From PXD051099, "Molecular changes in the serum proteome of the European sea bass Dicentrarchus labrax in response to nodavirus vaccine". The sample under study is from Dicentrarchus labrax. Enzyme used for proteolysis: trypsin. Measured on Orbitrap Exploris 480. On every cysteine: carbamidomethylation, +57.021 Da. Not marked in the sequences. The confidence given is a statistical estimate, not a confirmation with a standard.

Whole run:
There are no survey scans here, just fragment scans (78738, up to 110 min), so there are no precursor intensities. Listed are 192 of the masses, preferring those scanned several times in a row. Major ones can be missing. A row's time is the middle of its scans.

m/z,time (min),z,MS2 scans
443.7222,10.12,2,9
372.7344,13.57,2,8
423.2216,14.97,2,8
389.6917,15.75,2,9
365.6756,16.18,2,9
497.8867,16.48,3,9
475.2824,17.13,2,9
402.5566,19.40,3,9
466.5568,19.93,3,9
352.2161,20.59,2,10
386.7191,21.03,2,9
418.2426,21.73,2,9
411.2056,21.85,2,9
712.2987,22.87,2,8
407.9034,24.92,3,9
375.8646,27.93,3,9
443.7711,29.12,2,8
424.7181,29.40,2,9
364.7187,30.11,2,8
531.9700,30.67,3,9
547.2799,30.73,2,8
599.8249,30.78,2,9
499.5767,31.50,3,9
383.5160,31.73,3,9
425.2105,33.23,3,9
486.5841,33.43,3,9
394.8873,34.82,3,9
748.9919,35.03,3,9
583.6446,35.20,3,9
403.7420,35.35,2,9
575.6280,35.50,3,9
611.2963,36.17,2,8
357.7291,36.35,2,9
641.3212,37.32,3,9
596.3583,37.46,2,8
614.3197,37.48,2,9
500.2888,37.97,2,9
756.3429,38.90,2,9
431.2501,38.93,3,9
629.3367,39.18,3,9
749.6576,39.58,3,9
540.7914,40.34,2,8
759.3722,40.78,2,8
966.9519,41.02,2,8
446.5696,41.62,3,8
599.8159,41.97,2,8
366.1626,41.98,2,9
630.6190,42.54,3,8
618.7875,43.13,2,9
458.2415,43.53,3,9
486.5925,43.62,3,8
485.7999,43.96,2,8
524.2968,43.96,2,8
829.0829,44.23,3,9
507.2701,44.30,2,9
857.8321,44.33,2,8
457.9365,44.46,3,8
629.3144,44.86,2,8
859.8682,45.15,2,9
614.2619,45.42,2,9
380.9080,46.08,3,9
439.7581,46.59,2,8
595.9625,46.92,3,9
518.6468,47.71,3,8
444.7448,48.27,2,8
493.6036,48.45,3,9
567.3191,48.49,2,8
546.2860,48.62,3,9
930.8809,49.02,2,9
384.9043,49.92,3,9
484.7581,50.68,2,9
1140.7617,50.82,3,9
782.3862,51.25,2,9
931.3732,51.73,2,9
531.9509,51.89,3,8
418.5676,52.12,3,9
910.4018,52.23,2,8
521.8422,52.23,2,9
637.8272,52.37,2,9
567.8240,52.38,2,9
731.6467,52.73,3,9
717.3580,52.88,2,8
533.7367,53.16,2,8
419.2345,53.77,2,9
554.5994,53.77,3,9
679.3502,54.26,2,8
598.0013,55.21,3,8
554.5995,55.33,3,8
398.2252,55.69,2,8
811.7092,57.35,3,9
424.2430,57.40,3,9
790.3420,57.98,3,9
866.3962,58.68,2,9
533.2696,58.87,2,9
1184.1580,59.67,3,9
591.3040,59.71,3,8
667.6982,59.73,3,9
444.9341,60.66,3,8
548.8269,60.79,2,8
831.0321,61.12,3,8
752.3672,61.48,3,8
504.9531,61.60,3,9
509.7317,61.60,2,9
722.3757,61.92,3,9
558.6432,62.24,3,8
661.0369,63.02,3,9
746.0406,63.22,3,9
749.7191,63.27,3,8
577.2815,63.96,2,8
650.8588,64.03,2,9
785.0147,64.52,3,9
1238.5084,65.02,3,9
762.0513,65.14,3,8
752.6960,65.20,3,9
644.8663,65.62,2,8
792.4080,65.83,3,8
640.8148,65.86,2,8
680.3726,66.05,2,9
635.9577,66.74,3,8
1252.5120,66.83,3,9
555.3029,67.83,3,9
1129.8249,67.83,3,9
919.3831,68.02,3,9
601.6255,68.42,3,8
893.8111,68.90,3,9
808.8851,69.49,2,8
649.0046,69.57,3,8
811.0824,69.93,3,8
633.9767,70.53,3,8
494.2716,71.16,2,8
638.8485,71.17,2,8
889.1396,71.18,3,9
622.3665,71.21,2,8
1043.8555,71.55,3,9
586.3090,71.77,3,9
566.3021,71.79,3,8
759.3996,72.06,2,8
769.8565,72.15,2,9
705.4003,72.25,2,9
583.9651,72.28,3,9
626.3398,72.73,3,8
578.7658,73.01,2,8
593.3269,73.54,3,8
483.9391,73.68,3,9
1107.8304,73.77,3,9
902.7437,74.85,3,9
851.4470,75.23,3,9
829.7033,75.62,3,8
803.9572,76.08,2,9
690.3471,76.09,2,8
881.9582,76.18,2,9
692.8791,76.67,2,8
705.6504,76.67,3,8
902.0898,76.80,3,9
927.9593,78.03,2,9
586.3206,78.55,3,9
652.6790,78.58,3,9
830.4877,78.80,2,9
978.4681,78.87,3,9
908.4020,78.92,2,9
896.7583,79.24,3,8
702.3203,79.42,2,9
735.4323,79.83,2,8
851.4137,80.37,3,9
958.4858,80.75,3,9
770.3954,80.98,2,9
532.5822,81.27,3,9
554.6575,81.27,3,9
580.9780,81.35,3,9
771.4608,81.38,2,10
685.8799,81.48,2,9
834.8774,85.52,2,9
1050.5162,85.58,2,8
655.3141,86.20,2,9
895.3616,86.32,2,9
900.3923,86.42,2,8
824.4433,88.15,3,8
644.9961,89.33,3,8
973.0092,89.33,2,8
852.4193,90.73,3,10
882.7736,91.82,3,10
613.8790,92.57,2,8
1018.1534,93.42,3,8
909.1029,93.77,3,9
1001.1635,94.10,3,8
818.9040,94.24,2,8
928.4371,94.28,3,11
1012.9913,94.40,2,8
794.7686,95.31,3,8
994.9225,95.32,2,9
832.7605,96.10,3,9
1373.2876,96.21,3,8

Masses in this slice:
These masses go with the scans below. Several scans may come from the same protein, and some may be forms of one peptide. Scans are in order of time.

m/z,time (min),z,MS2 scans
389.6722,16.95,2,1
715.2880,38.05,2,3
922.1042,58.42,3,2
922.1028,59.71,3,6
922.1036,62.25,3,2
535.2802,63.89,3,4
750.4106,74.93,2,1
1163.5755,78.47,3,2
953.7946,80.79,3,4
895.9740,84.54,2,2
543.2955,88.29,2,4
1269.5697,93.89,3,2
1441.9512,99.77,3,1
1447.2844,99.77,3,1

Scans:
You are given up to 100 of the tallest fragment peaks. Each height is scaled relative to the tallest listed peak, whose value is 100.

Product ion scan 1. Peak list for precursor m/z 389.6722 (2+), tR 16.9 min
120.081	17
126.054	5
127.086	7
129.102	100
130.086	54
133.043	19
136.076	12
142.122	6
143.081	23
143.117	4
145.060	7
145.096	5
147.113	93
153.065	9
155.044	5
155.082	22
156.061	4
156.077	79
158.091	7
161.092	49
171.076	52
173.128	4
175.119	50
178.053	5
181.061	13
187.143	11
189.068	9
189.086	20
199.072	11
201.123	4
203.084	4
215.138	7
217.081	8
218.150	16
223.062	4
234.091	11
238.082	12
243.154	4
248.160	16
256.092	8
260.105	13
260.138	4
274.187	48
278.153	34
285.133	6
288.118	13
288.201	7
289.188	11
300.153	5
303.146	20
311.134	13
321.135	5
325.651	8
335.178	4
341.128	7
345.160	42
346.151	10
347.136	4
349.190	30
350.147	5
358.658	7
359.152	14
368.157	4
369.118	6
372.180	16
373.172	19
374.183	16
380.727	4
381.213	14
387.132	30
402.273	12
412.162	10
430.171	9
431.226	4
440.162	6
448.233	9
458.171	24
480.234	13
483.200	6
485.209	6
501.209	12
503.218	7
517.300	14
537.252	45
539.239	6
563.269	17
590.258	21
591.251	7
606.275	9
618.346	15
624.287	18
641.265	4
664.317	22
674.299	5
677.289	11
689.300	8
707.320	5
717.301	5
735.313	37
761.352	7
Labelled peaks: 156.077: y1 | 303.146: y2 | 374.183: y3 | 503.218: y4 | 590.258: y5 | 677.289: y6 | 189.086: b2 | 285.133: y2-H2O | 485.209: y4-H2O | 171.076: b2-H2O | 161.092: a2 | 120.081: immonium F
Peptide: TSSEAFH (secure)
Source protein: Alpha-2-macroglobulin (LOC127362165, A0A8P4G730)

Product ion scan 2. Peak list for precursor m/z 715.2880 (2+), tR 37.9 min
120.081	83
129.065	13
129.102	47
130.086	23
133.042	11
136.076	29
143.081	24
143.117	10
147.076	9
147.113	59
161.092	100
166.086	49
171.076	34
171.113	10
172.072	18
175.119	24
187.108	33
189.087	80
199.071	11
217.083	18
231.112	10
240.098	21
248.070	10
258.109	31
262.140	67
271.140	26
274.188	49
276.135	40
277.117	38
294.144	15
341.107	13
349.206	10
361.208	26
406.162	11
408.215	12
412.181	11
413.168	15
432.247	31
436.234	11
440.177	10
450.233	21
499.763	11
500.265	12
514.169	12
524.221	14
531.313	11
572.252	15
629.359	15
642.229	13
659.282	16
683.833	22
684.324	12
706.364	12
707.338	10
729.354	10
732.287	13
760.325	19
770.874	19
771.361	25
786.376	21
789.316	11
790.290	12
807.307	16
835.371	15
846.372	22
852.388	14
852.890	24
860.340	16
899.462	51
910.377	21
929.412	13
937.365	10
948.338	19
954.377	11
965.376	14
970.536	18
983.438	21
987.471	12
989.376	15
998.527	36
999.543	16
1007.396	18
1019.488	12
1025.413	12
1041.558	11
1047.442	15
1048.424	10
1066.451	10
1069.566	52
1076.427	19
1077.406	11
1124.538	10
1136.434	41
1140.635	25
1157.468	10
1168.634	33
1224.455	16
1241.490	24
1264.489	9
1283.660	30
Relative to scan 1, the neutral mass is about 651.23 Da heavier. The peaks in common include that scan's b2. Shifted by that mass: scan 1's y1 to 807.307 (y6 here), y2 to 954.377 (y7 here), y3 to 1025.413 (y8 here), y5 to 1241.490 (y10 here).
Labelled peaks: 166.086: y1 | 294.144: y2 | 807.307: y6 | 954.377: y7 | 1025.413: y8 | 1241.490: y10 | 189.087: b2 | 760.325: b7 | 1007.396: b9 | 1136.434: b10 | 1264.489: b11 | 276.135: y2-H2O | 277.117: y2-NH3 | 406.162: y3-NH3 | 1224.455: y10-NH3 | 171.076: b2-H2O | 258.109: b3-H2O | 989.376: b9-H2O | 161.092: a2 | 514.169: internal-HSCE | 120.081: immonium F | 133.042: immonium C(cam)
Peptide: TSSEAFHSCEQF (secure)
Source protein: Alpha-2-macroglobulin (LOC127362165, A0A8P4G730)

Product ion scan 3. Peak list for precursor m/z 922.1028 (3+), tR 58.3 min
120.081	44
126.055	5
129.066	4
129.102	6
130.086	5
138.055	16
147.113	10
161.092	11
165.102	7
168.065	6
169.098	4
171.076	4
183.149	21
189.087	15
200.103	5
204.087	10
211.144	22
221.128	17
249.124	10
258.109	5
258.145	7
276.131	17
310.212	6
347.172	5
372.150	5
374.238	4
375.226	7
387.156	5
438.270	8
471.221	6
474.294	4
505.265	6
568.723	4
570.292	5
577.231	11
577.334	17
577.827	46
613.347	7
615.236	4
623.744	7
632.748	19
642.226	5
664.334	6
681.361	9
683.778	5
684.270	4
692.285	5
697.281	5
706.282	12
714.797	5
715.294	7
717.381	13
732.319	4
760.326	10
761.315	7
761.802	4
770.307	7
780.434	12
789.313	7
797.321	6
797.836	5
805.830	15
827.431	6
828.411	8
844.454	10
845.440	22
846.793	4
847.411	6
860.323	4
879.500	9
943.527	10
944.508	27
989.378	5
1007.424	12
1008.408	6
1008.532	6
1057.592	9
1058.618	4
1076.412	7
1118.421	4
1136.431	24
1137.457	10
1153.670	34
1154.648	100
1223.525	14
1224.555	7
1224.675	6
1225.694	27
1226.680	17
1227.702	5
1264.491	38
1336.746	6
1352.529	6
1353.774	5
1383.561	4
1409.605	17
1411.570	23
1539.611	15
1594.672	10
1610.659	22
Compared with scan 2, this peptide measures about 1334.73 Da heavier. The peaks in common include scan 2's b2, b7, b10 and b11.
Labelled peaks: 147.113: y1 | 375.226: y3 | 474.294: y4 | 717.381: y6 | 845.440: y7 | 944.508: y8 | 1057.592: y9 | 1154.648: y10 | 577.827: y10^2 | 1225.694: y11 | 613.347: y11^2 | 189.087: b2 | 760.326: b7 | 1136.431: b10 | 568.723: b10^2 | 1264.491: b11 | 632.748: b11^2 | 1411.570: b12 | 706.282: b12^2 | 1539.611: b13 | 770.307: b13^2 | 1610.659: b14 | 805.830: b14^2 | 129.102: y1-H2O | 130.086: y1-NH3 | 258.145: y2-H2O | 827.431: y7-H2O | 828.411: y7-NH3 | 171.076: b2-H2O | 258.109: b3-H2O | 387.156: b4-H2O | 989.378: b9-H2O | 1118.421: b10-H2O | 623.744: b11-H2O^2 | 697.281: b12-H2O^2 | 761.315: b13-H2O^2 | 761.802: b13-NH3^2 | 797.321: b14-NH3^2 | 161.092: a2 | 1383.561: a12 | 169.098: internal-AP | 183.149: internal-PL-CO | 200.103: internal-QA | 211.144: internal-PL | 310.212: internal-PLV | 347.172: internal-FQA | 372.150: internal-QNE | 438.270: internal-PLVQ | 471.221: internal-VQNE | 681.361: internal-PLVQNE | 120.081: immonium F
Peptide: TSSEAFHSCEQFQAPLVQNEVVQ(+0.98)K (probable)
Source protein: Alpha-2-macroglobulin (LOC127362165, A0A8P4G730)

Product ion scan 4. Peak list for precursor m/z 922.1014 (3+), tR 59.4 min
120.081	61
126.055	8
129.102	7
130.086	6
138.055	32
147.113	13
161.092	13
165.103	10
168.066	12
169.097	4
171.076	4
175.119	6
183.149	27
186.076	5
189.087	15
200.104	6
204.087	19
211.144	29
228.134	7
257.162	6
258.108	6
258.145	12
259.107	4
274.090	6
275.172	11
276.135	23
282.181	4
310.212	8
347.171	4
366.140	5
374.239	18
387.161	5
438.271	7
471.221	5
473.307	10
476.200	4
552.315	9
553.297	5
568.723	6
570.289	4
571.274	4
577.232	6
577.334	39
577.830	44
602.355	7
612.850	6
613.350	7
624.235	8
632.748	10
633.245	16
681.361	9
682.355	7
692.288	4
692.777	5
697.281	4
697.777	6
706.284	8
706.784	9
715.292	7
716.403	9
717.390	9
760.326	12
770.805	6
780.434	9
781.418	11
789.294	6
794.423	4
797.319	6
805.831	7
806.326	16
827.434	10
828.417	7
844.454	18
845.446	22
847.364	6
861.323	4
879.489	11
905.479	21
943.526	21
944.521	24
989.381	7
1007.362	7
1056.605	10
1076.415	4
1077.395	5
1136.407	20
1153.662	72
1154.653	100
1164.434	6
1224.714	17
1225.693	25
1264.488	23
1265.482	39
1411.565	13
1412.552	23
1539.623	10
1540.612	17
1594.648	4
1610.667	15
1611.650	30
Same precursor as scan 3. A modification may sit on another residue here, which would move the fragments between the two sites. The peaks in common include that scan's b2, b7, b10^2 and y1.
Labelled peaks: 147.113: y1 | 275.172: y2 | 374.239: y3 | 473.307: y4 | 602.355: y5 | 716.403: y6 | 844.454: y7 | 943.526: y8 | 1056.605: y9 | 1153.662: y10 | 577.334: y10^2 | 1224.714: y11 | 612.850: y11^2 | 189.087: b2 | 476.200: b5 | 760.326: b7 | 847.364: b8 | 568.723: b10^2 | 1265.482: b11 | 633.245: b11^2 | 1412.552: b12 | 706.784: b12^2 | 1540.612: b13 | 770.805: b13^2 | 1611.650: b14 | 806.326: b14^2 | 129.102: y1-H2O | 130.086: y1-NH3 | 257.162: y2-H2O | 258.145: y2-NH3 | 827.434: y7-NH3 | 171.076: b2-H2O | 258.108: b3-H2O | 989.381: b9-H2O | 624.235: b11-H2O^2 | 697.777: b12-H2O^2 | 797.319: b14-H2O^2 | 161.092: a2 | 169.097: internal-AP | 183.149: internal-PL-CO | 200.104: internal-QA | 211.144: internal-PL | 228.134: internal-VQ | 276.135: internal-FQ | 282.181: internal-APL | 310.212: internal-PLV | 347.171: internal-FQA | 438.271: internal-PLVQ | 471.221: internal-VQNE | 552.315: internal-PLVQN | 681.361: internal-PLVQNE | 120.081: immonium F | 613.350: y11^2 iso1
Peptide: TSSEAFHSCEQ(+0.98)FQAPLVQNEVVQK (uncertain) / TSSEAFHSCEQFQ(+0.98)APLVQNEVVQK (outside chance)
Source protein: Alpha-2-macroglobulin (LOC127362165, A0A8P4G730)

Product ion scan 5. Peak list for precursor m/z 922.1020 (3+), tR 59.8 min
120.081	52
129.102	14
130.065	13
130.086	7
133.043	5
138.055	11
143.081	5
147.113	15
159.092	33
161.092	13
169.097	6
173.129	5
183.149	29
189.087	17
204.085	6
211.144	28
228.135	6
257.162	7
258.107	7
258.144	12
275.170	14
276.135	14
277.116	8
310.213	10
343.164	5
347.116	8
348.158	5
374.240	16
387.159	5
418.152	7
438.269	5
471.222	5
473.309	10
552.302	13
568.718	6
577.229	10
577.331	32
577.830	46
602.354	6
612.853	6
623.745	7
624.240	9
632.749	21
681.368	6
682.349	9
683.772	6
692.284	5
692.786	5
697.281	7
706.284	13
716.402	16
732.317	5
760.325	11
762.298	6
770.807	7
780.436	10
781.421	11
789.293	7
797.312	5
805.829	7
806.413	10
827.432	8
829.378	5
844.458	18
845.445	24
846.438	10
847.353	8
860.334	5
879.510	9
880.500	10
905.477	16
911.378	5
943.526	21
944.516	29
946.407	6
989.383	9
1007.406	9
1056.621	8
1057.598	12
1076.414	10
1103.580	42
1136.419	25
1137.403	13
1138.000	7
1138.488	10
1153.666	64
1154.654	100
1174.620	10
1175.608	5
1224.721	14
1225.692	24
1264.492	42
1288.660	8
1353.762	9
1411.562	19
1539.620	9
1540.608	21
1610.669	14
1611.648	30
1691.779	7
The same precursor as scan 3. A modification may sit on another residue here, which would move the fragments between the two sites. Shared peaks include scan 3's b14^2, y1, y7, y8, y9, y10, y10^2 and y11.
Labelled peaks: 147.113: y1 | 275.170: y2 | 374.240: y3 | 473.309: y4 | 602.354: y5 | 716.402: y6 | 845.445: y7 | 944.516: y8 | 1057.598: y9 | 1154.654: y10 | 577.830: y10^2 | 1225.692: y11 | 1353.762: y12 | 189.087: b2 | 760.325: b7 | 847.353: b8 | 1007.406: b9 | 1136.419: b10 | 568.718: b10^2 | 1264.492: b11 | 632.749: b11^2 | 1411.562: b12 | 706.284: b12^2 | 1539.620: b13 | 1610.669: b14 | 805.829: b14^2 | 129.102: y1-H2O | 130.086: y1-NH3 | 257.162: y2-H2O | 258.144: y2-NH3 | 827.432: y7-H2O | 806.413: y14-NH3^2 | 258.107: b3-H2O | 989.383: b9-H2O | 623.745: b11-H2O^2 | 624.240: b11-NH3^2 | 697.281: b12-H2O^2 | 797.312: b14-NH3^2 | 1138.000: b20-NH3^2 | 161.092: a2 | 169.097: internal-AP | 183.149: internal-PL-CO | 211.144: internal-PL | 228.135: internal-VQ | 276.135: internal-QF | 310.213: internal-PLV | 343.164: internal-VQ(+0.98)N | 348.158: internal-EAF | 120.081: immonium F | 133.043: immonium C(cam)
Peptide: TSSEAFHSCEQFQAPLVQ(+0.98)NEVVQK (uncertain) / TSSEAFHSCEQFQ(+0.98)APLVQNEVVQK (outside chance)
Source protein: Alpha-2-macroglobulin (LOC127362165, A0A8P4G730)

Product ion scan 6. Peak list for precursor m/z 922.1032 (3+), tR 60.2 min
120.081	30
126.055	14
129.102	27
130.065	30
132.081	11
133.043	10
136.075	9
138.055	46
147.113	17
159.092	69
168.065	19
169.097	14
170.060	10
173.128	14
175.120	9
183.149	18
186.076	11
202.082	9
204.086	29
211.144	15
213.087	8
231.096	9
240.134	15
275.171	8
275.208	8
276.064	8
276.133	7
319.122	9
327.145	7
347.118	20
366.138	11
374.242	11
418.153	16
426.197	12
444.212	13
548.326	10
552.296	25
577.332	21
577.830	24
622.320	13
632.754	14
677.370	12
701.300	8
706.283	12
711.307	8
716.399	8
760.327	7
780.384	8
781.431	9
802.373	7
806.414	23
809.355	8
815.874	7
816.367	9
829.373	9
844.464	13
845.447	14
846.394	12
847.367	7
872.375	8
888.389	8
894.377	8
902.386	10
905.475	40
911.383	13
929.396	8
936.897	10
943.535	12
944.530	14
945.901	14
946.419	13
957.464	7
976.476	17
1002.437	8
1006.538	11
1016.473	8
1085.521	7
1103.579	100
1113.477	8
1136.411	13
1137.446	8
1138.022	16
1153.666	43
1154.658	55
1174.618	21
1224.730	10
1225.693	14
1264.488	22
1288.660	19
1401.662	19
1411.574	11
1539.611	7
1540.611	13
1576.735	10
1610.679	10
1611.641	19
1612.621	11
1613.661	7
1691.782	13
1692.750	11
The same precursor as scan 3, but 2 min later. A modification may sit on another residue here, which would move the fragments between the two sites. Recurring here: that scan's b7, b10, b11, b11^2, b12, b12^2 and y1.
Labelled peaks: 147.113: y1 | 275.171: y2 | 374.242: y3 | 716.399: y6 | 844.464: y7 | 943.535: y8 | 1153.666: y10 | 577.332: y10^2 | 677.370: y12^2 | 760.327: b7 | 847.367: b8 | 1136.411: b10 | 1264.488: b11 | 632.754: b11^2 | 1411.574: b12 | 706.283: b12^2 | 1540.611: b13 | 1611.641: b14 | 911.383: b16^2 | 129.102: y1-H2O | 806.414: y14-NH3^2 | 902.386: b16-H2O^2 | 120.081: immonium F | 133.043: immonium C(cam) | 577.830: y10^2 iso1
Peptide: TSSEAFHSCEQFQ(+0.98)APLVQNEVVQK (favoured) / TSSEAFHSCEQFQAPLVQNEVVQK as its M+1 isotope (outside chance) / TSSEAFHSCEQFQAPLVQ(+0.98)NEVVQK (outside chance)
Source protein: Alpha-2-macroglobulin (LOC127362165, A0A8P4G730)

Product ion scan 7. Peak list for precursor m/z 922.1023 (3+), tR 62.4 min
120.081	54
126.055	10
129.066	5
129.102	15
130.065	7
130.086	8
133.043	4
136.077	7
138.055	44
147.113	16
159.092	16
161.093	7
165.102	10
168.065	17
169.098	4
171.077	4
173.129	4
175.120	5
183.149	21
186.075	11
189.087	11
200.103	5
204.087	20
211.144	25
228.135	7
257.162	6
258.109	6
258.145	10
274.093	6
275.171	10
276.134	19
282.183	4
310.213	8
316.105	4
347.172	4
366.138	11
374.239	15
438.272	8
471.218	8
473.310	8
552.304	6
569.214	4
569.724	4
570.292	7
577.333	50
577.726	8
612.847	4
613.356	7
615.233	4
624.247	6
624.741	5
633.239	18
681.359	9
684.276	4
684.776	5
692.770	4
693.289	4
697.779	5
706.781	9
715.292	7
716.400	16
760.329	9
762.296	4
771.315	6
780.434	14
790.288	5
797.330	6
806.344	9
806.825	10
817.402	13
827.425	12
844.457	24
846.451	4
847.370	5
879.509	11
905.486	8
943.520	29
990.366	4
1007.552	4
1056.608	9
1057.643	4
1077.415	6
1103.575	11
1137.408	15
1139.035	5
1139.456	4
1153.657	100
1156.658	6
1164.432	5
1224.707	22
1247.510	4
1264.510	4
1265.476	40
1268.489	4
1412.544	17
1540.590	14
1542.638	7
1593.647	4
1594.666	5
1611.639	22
Labelled peaks: none made
Peptide: unassigned

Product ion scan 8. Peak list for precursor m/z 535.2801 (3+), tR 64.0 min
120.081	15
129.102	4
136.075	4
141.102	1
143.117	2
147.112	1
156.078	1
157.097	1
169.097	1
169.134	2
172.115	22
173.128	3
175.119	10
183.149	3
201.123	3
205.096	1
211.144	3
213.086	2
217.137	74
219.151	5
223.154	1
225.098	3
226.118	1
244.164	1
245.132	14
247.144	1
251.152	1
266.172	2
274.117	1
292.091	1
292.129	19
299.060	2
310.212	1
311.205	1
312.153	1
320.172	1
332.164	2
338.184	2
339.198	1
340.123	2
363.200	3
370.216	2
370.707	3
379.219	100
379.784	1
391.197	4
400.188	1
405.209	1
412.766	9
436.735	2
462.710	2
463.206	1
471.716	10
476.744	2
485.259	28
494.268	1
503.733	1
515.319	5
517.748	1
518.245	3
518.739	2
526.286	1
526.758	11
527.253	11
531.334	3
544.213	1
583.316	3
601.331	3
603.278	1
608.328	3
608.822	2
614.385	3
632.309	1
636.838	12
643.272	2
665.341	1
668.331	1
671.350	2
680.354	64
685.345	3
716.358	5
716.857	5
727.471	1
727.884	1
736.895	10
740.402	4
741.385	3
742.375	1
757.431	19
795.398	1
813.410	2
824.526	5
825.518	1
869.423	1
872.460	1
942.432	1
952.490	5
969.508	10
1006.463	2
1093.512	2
Labelled peaks: 175.119: y1 | 531.334: y4 | 266.172: y4^2 | 757.431: y6 | 379.219: y6^2 | 872.460: y7 | 436.735: y7^2 | 969.508: y8 | 485.259: y8^2 | 608.328: y10^2 | 636.838: y11^2 | 680.354: y12^2 | 736.895: y13^2 | 245.132: b2 | 332.164: b3 | 740.402: y6-NH3 | 370.216: y6-H2O^2 | 370.707: y6-NH3^2 | 952.490: y8-NH3 | 476.744: y8-NH3^2 | 671.350: y12-H2O^2 | 727.884: y13-H2O^2 | 518.245: b5-H2O | 217.137: a2 | 173.128: internal-LS-CO | 201.123: internal-LS | 205.096: internal-GF | 213.086: internal-PD | 219.151: internal-FV-CO | 247.144: internal-FV | 274.117: internal-SGF-H2O | 292.129: internal-SGF | 312.153: internal-VPD | 391.197: internal-SGFV | 583.316: internal-PESLR | 120.081: immonium F
Peptide: MLSGFVPDPESLRR (secure)
Source protein: a variant or close relative of Alpha-2-macroglobulin (LOC127362165, A0A8P4G730)

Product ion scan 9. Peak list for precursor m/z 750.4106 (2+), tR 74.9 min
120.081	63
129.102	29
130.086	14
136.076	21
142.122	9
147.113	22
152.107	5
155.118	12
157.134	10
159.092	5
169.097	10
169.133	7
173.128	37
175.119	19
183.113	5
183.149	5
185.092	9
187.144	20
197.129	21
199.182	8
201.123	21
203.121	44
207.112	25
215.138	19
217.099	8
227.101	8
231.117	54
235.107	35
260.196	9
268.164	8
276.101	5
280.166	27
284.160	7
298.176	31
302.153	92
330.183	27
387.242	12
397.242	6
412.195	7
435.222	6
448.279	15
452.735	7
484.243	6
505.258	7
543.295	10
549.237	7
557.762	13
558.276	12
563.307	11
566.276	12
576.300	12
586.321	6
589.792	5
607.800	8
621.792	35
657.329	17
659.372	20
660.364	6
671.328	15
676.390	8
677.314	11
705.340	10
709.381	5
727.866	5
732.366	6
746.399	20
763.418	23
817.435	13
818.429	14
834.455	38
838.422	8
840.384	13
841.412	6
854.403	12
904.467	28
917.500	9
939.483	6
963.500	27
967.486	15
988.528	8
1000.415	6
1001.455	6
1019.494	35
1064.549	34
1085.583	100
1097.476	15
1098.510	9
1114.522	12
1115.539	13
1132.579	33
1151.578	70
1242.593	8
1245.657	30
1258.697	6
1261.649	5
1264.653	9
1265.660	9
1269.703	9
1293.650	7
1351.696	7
Labelled peaks: 147.113: y1 | 505.258: y5 | 576.300: y6 | 705.340: y7 | 818.429: y8 | 917.500: y9 | 988.528: y10 | 1085.583: y11 | 543.295: y11^2 | 1269.703: y13 | 231.117: b2 | 302.153: b3 | 129.102: y1-H2O | 130.086: y1-NH3 | 203.121: a2 | 268.164: internal-PAV
Peptide: MVAIPAVLEAGAETK (secure)
Source protein: Alpha-2-macroglobulin (LOC127362165, A0A8P4G730)

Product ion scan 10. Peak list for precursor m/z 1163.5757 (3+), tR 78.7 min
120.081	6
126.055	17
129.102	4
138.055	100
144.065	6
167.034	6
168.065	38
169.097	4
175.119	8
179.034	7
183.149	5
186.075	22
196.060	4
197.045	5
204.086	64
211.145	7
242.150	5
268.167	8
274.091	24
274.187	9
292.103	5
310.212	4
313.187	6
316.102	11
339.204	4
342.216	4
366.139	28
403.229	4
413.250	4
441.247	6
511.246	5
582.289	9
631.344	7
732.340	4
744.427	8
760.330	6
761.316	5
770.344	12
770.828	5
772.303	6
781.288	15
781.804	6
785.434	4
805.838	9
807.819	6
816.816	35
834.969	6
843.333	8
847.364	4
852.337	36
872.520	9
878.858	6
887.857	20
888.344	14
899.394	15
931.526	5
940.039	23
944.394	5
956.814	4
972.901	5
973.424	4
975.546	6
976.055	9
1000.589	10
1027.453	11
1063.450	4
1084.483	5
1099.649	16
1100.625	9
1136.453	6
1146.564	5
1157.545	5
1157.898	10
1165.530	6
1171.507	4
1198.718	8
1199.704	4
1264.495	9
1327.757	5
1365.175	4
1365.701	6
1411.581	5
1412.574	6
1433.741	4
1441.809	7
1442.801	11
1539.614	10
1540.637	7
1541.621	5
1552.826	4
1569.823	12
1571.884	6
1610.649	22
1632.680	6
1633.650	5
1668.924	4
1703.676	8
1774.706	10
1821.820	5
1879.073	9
Compared with scan 2, this peptide measures about 2059.14 Da heavier. Shared peaks include that scan's b7, b10 and b11.
Labelled peaks: 175.119: y1 | 274.187: y2 | 403.229: y3 | 631.344: y5 | 744.427: y6 | 872.520: y7 | 1000.589: y8 | 1099.649: y9 | 1198.718: y10 | 1327.757: y11 | 1441.809: y12 | 785.434: y13^2 | 1668.924: y14 | 834.969: y14^2 | 1879.073: y16 | 940.039: y16^2 | 975.546: y17^2 | 1365.175: y23^2 | 1433.741: y24^2 | 760.330: b7 | 847.364: b8 | 1136.453: b10 | 1264.495: b11 | 1411.581: b12 | 1539.614: b13 | 1610.649: b14 | 805.838: b14^2 | 1552.826: y13-NH3 | 931.526: y16-NH3^2 | 761.316: b13-H2O^2 | 1157.898: precursor-NH3^3 | 310.212: internal-PLV | 120.081: immonium F | 976.055: y17^2 iso1 | 1412.574: b12 iso1 | 1442.801: y12 iso1
Peptide: TSSEAFHSCEQFQAPLVQNEVVQKLEVEVR (secure)
Source protein: Alpha-2-macroglobulin (LOC127362165, A0A8P4G730)

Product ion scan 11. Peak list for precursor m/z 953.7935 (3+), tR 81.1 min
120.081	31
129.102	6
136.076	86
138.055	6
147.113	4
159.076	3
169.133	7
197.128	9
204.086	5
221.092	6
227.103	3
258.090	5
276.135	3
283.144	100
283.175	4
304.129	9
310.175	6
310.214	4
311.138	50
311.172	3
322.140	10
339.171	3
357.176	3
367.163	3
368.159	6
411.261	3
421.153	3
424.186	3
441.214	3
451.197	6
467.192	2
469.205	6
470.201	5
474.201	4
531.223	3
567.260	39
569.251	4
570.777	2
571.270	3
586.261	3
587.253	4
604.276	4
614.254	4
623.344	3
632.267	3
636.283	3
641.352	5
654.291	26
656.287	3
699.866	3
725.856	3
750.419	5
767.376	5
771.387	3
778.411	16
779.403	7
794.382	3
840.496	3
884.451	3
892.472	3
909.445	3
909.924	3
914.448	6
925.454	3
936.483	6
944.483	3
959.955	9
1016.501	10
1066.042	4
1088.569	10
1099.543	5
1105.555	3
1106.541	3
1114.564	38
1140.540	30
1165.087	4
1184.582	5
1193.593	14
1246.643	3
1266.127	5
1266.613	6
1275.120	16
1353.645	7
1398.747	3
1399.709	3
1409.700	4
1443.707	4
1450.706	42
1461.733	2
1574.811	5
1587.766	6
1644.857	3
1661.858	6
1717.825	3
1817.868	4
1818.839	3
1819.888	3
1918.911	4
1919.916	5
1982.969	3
Labelled peaks: 147.113: y1 | 310.175: y2 | 470.201: y3 | 567.260: y4 | 654.291: y5 | 767.376: y6 | 914.448: y7 | 1140.540: y9 | 570.777: y9^2 | 1353.645: y12 | 1450.706: y13 | 725.856: y13^2 | 1587.766: y14 | 794.382: y14^2 | 1817.868: y16 | 909.445: y16^2 | 1918.911: y17 | 959.955: y17^2 | 1016.501: y18^2 | 1066.042: y19^2 | 1114.564: y20^2 | 1165.087: y21^2 | 1193.593: y22^2 | 1275.120: y23^2 | 311.138: b2 | 474.201: b3 | 531.223: b4 | 632.267: b5 | 1409.700: b12 | 129.102: y1-H2O | 636.283: y5-H2O | 1105.555: y20-H2O^2 | 1184.582: y22-H2O^2 | 1266.127: y23-H2O^2 | 614.254: b5-H2O | 1266.613: b23-H2O^2 | 283.144: a2 | 604.276: a5 | 159.076: internal-GT | 169.133: internal-PV-CO | 197.128: internal-PV | 221.092: internal-YG | 227.103: internal-PE | 258.090: internal-PC | 304.129: internal-YGT-H2O | 310.214: internal-PVI | 311.172: internal-PGGV | 322.140: internal-YGT | 368.159: internal-FYG | 411.261: internal-TPVI | 421.153: internal-PCY | 469.205: internal-FYGT | 641.352: internal-PVITTE | 120.081: immonium F | 136.076: immonium Y | 1919.916: y17 iso1
Peptide: YFYGTPVITTEHPGGVPEFISPCYK (secure)
Source protein: a variant or close relative of Alpha-2-macroglobulin (LOC127362165, A0A8P4G730)

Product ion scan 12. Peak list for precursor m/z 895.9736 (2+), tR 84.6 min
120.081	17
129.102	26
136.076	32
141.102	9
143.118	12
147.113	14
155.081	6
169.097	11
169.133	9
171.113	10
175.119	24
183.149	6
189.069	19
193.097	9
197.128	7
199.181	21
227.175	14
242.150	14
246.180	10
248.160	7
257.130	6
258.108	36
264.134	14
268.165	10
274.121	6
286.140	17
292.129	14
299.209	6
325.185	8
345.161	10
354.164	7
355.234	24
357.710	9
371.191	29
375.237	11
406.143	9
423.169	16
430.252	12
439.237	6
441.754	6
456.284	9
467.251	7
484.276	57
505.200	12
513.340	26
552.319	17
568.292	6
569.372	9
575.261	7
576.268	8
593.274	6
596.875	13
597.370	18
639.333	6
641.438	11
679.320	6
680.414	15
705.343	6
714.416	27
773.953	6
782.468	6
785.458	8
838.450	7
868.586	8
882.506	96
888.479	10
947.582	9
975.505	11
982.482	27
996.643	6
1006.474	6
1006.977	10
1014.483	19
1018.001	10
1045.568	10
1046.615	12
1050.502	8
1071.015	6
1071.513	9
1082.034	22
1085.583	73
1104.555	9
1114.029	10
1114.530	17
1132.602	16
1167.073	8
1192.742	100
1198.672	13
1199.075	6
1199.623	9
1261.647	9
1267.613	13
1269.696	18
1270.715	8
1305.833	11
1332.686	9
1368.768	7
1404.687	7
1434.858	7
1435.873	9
Relative to scan 9, this peptide measures about 291.13 Da heavier. The peaks in common include scan 9's y1, y7, y11 and y13. Moved by the same mass: scan 9's b3 to 593.274 (b5 here).
Labelled peaks: 147.113: y1 | 248.160: y2 | 705.343: y7 | 1085.583: y11 | 1198.672: y12 | 1269.696: y13 | 1368.768: y14 | 292.129: b2 | 423.169: b3 | 593.274: b5 | 129.102: y1-H2O | 274.121: b2-H2O | 406.143: b3-NH3 | 575.261: b5-H2O | 264.134: a2 | 136.076: immonium Y
Peptide: QYMVAIPAVLEAGAETK (secure)
Source protein: Alpha-2-macroglobulin (LOC127362165, A0A8P4G730)
Probable second peptide in the scan: GIDLFKGPQYYHYESPMILAMGR (3+), giving 171.113: b2 | 175.119: y1 | 286.140: b3 | 888.479: y8 | 975.505: y9 | 1104.555: y10 | 1267.613: y11

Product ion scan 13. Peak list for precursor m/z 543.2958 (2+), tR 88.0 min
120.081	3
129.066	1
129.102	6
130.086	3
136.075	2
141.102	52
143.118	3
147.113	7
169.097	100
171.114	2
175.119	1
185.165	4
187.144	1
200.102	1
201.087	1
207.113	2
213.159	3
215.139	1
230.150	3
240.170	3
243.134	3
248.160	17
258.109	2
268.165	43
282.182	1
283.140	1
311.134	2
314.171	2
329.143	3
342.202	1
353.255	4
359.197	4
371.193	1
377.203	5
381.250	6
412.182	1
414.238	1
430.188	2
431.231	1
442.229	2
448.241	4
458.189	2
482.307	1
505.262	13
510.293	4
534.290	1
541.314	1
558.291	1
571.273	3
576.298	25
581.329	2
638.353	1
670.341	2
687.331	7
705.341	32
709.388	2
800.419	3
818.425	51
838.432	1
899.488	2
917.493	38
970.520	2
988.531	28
Relative to scan 9, the neutral mass is about 414.23 Da lighter. The peaks in common include scan 9's y1, y5, y6, y7, y8, y9 and y10.
Labelled peaks: 147.113: y1 | 248.160: y2 | 377.203: y3 | 448.241: y4 | 505.262: y5 | 576.298: y6 | 705.341: y7 | 818.425: y8 | 917.493: y9 | 988.531: y10 | 169.097: b2 | 268.165: b3 | 381.250: b4 | 510.293: b5 | 581.329: b6 | 638.353: b7 | 709.388: b8 | 838.432: b9 | 129.102: y1-H2O | 130.086: y1-NH3 | 230.150: y2-H2O | 558.291: y6-H2O | 687.331: y7-H2O | 800.419: y8-H2O | 899.488: y9-H2O | 970.520: y10-H2O | 141.102: a2 | 240.170: a3 | 353.255: a4 | 534.290: precursor-H2O^2 | 129.066: internal-AG | 143.118: internal-AV-CO | 171.114: internal-AV | 185.165: internal-VL-CO | 200.102: internal-AGA | 201.087: internal-EA | 213.159: internal-VL | 215.139: internal-LE-CO | 243.134: internal-LE | 258.109: internal-EAG | 314.171: internal-LEA | 329.143: internal-EAGA | 342.202: internal-VLE | 371.193: internal-LEAG
Peptide: PAVLEAGAETK (secure)
Source protein: Alpha-2-macroglobulin (LOC127362165, A0A8P4G730)

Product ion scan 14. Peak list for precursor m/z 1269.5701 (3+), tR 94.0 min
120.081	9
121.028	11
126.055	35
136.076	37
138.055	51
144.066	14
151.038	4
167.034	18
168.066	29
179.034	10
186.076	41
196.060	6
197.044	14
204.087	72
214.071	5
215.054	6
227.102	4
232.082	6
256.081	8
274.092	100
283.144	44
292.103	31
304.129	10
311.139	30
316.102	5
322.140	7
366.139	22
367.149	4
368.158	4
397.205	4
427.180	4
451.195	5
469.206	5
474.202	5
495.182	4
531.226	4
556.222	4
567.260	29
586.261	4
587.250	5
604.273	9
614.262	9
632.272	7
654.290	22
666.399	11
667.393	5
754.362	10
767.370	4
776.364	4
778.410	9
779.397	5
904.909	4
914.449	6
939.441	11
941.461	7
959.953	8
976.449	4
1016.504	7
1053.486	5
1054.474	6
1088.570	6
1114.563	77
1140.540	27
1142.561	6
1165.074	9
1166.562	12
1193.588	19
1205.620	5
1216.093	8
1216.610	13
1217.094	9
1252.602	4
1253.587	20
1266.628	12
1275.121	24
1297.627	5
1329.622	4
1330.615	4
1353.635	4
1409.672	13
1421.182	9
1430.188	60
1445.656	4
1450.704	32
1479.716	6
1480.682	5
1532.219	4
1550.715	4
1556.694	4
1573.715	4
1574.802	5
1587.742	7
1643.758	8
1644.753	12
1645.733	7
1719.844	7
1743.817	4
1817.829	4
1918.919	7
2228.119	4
Labelled peaks: 567.260: y4 | 654.290: y5 | 767.370: y6 | 914.449: y7 | 1140.540: y9 | 1353.635: y12 | 1450.704: y13 | 1587.742: y14 | 1817.829: y16 | 1918.919: y17 | 959.953: y17^2 | 1016.504: y18^2 | 2228.119: y20 | 1114.563: y20^2 | 1165.074: y21^2 | 1193.588: y22^2 | 1275.121: y23^2 | 311.139: b2 | 474.202: b3 | 531.226: b4 | 632.272: b5 | 941.461: b8 | 1409.672: b12 | 1719.844: b16 | 1266.628: y23-NH3^2 | 614.262: b5-H2O | 283.144: a2 | 604.273: a5 | 138.055: HexNAc fragment oxonium | 144.066: HexNAc fragment oxonium | 168.066: HexNAc-2H2O oxonium | 186.076: HexNAc-H2O oxonium | 204.087: HexNAc oxonium | 274.092: NeuAc-H2O oxonium | 292.103: NeuAc oxonium | 366.139: HexHexNAc oxonium | 1430.188: Y0^2 | 227.102: internal-PE | 304.129: internal-YGT-H2O | 322.140: internal-YGT | 368.158: internal-FYG | 469.206: internal-FYGT | 120.081: immonium F | 136.076: immonium Y
Peptide: YFYGTPVITTEHPGGVPEFISPCYK, carrying O-linked sugar of composition HexNAc1Hex1NeuAc2 (+947.323 Da) at an undetermined site (probable)
Source protein: a variant or close relative of Alpha-2-macroglobulin (LOC127362165, A0A8P4G730)

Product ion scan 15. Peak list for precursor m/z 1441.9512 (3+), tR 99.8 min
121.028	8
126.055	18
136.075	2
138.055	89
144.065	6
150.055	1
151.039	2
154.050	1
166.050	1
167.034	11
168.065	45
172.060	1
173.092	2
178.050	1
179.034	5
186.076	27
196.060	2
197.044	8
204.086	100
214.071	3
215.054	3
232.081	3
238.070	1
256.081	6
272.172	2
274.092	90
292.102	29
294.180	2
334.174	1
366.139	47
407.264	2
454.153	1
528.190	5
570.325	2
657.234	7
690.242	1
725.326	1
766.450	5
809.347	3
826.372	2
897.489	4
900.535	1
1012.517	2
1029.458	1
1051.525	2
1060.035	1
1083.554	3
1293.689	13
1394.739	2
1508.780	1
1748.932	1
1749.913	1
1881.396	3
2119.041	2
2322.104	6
Labelled peaks: none made
Peptide: no peptide assigned

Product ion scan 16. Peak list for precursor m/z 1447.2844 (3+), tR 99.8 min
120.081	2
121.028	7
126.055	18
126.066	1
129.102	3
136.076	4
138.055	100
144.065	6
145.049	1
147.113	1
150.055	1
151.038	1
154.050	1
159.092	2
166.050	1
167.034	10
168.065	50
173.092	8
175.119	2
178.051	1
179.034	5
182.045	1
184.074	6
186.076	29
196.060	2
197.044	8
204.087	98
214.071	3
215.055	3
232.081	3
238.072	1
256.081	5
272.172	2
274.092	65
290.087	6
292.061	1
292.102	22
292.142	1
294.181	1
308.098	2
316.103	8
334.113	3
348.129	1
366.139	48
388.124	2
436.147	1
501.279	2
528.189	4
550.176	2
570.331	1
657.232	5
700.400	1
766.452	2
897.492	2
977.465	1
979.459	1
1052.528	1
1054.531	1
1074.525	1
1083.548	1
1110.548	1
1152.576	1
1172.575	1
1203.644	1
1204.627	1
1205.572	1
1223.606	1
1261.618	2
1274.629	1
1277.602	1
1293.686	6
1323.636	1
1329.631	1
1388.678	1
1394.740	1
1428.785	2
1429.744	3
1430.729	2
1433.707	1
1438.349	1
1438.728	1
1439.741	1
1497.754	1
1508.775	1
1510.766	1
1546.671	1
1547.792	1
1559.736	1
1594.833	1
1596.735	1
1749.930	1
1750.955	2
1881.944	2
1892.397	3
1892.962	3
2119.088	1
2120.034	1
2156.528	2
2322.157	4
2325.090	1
Labelled peaks: none made
Peptide: no confident match

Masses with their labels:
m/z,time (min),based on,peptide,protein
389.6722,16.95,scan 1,TSSEAFH,Alpha-2-macroglobulin (A0A8P4G730)
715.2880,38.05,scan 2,TSSEAFHSCEQF,Alpha-2-macroglobulin (A0A8P4G730)
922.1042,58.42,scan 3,TSSEAFHSCEQFQAPLVQNEVVQ(+0.98)K,Alpha-2-macroglobulin (A0A8P4G730)
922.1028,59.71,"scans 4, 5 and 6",TSSEAFHSCEQFQ(+0.98)APLVQNEVVQK (modification uncertain),Alpha-2-macroglobulin (A0A8P4G730)
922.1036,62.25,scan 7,unknown,-
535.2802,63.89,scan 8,MLSGFVPDPESLRR,a variant or close relative of Alpha-2-macroglobulin (A0A8P4G730)
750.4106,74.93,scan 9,MVAIPAVLEAGAETK,Alpha-2-macroglobulin (A0A8P4G730)
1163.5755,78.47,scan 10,TSSEAFHSCEQFQAPLVQNEVVQKLEVEVR,Alpha-2-macroglobulin (A0A8P4G730)
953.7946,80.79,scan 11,YFYGTPVITTEHPGGVPEFISPCYK,a variant or close relative of Alpha-2-macroglobulin (A0A8P4G730)
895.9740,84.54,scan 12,QYMVAIPAVLEAGAETK,Alpha-2-macroglobulin (A0A8P4G730)
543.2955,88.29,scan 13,PAVLEAGAETK,Alpha-2-macroglobulin (A0A8P4G730)
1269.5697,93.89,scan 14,YFYGTPVITTEHPGGVPEFISPCYK + O-linked sugar of composition HexNAc1Hex1NeuAc2 (+947.323 Da) (site open),a variant or close relative of Alpha-2-macroglobulin (A0A8P4G730)
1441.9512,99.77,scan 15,unknown,-
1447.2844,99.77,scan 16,unknown,-

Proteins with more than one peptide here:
- Scans 1, 2, 3, 4, 5, 6, 8, 9, 10, 11, 12, 13 and 14: 9 peptides of Alpha-2-macroglobulin (LOC127362165, A0A8P4G730) or of its close relatives.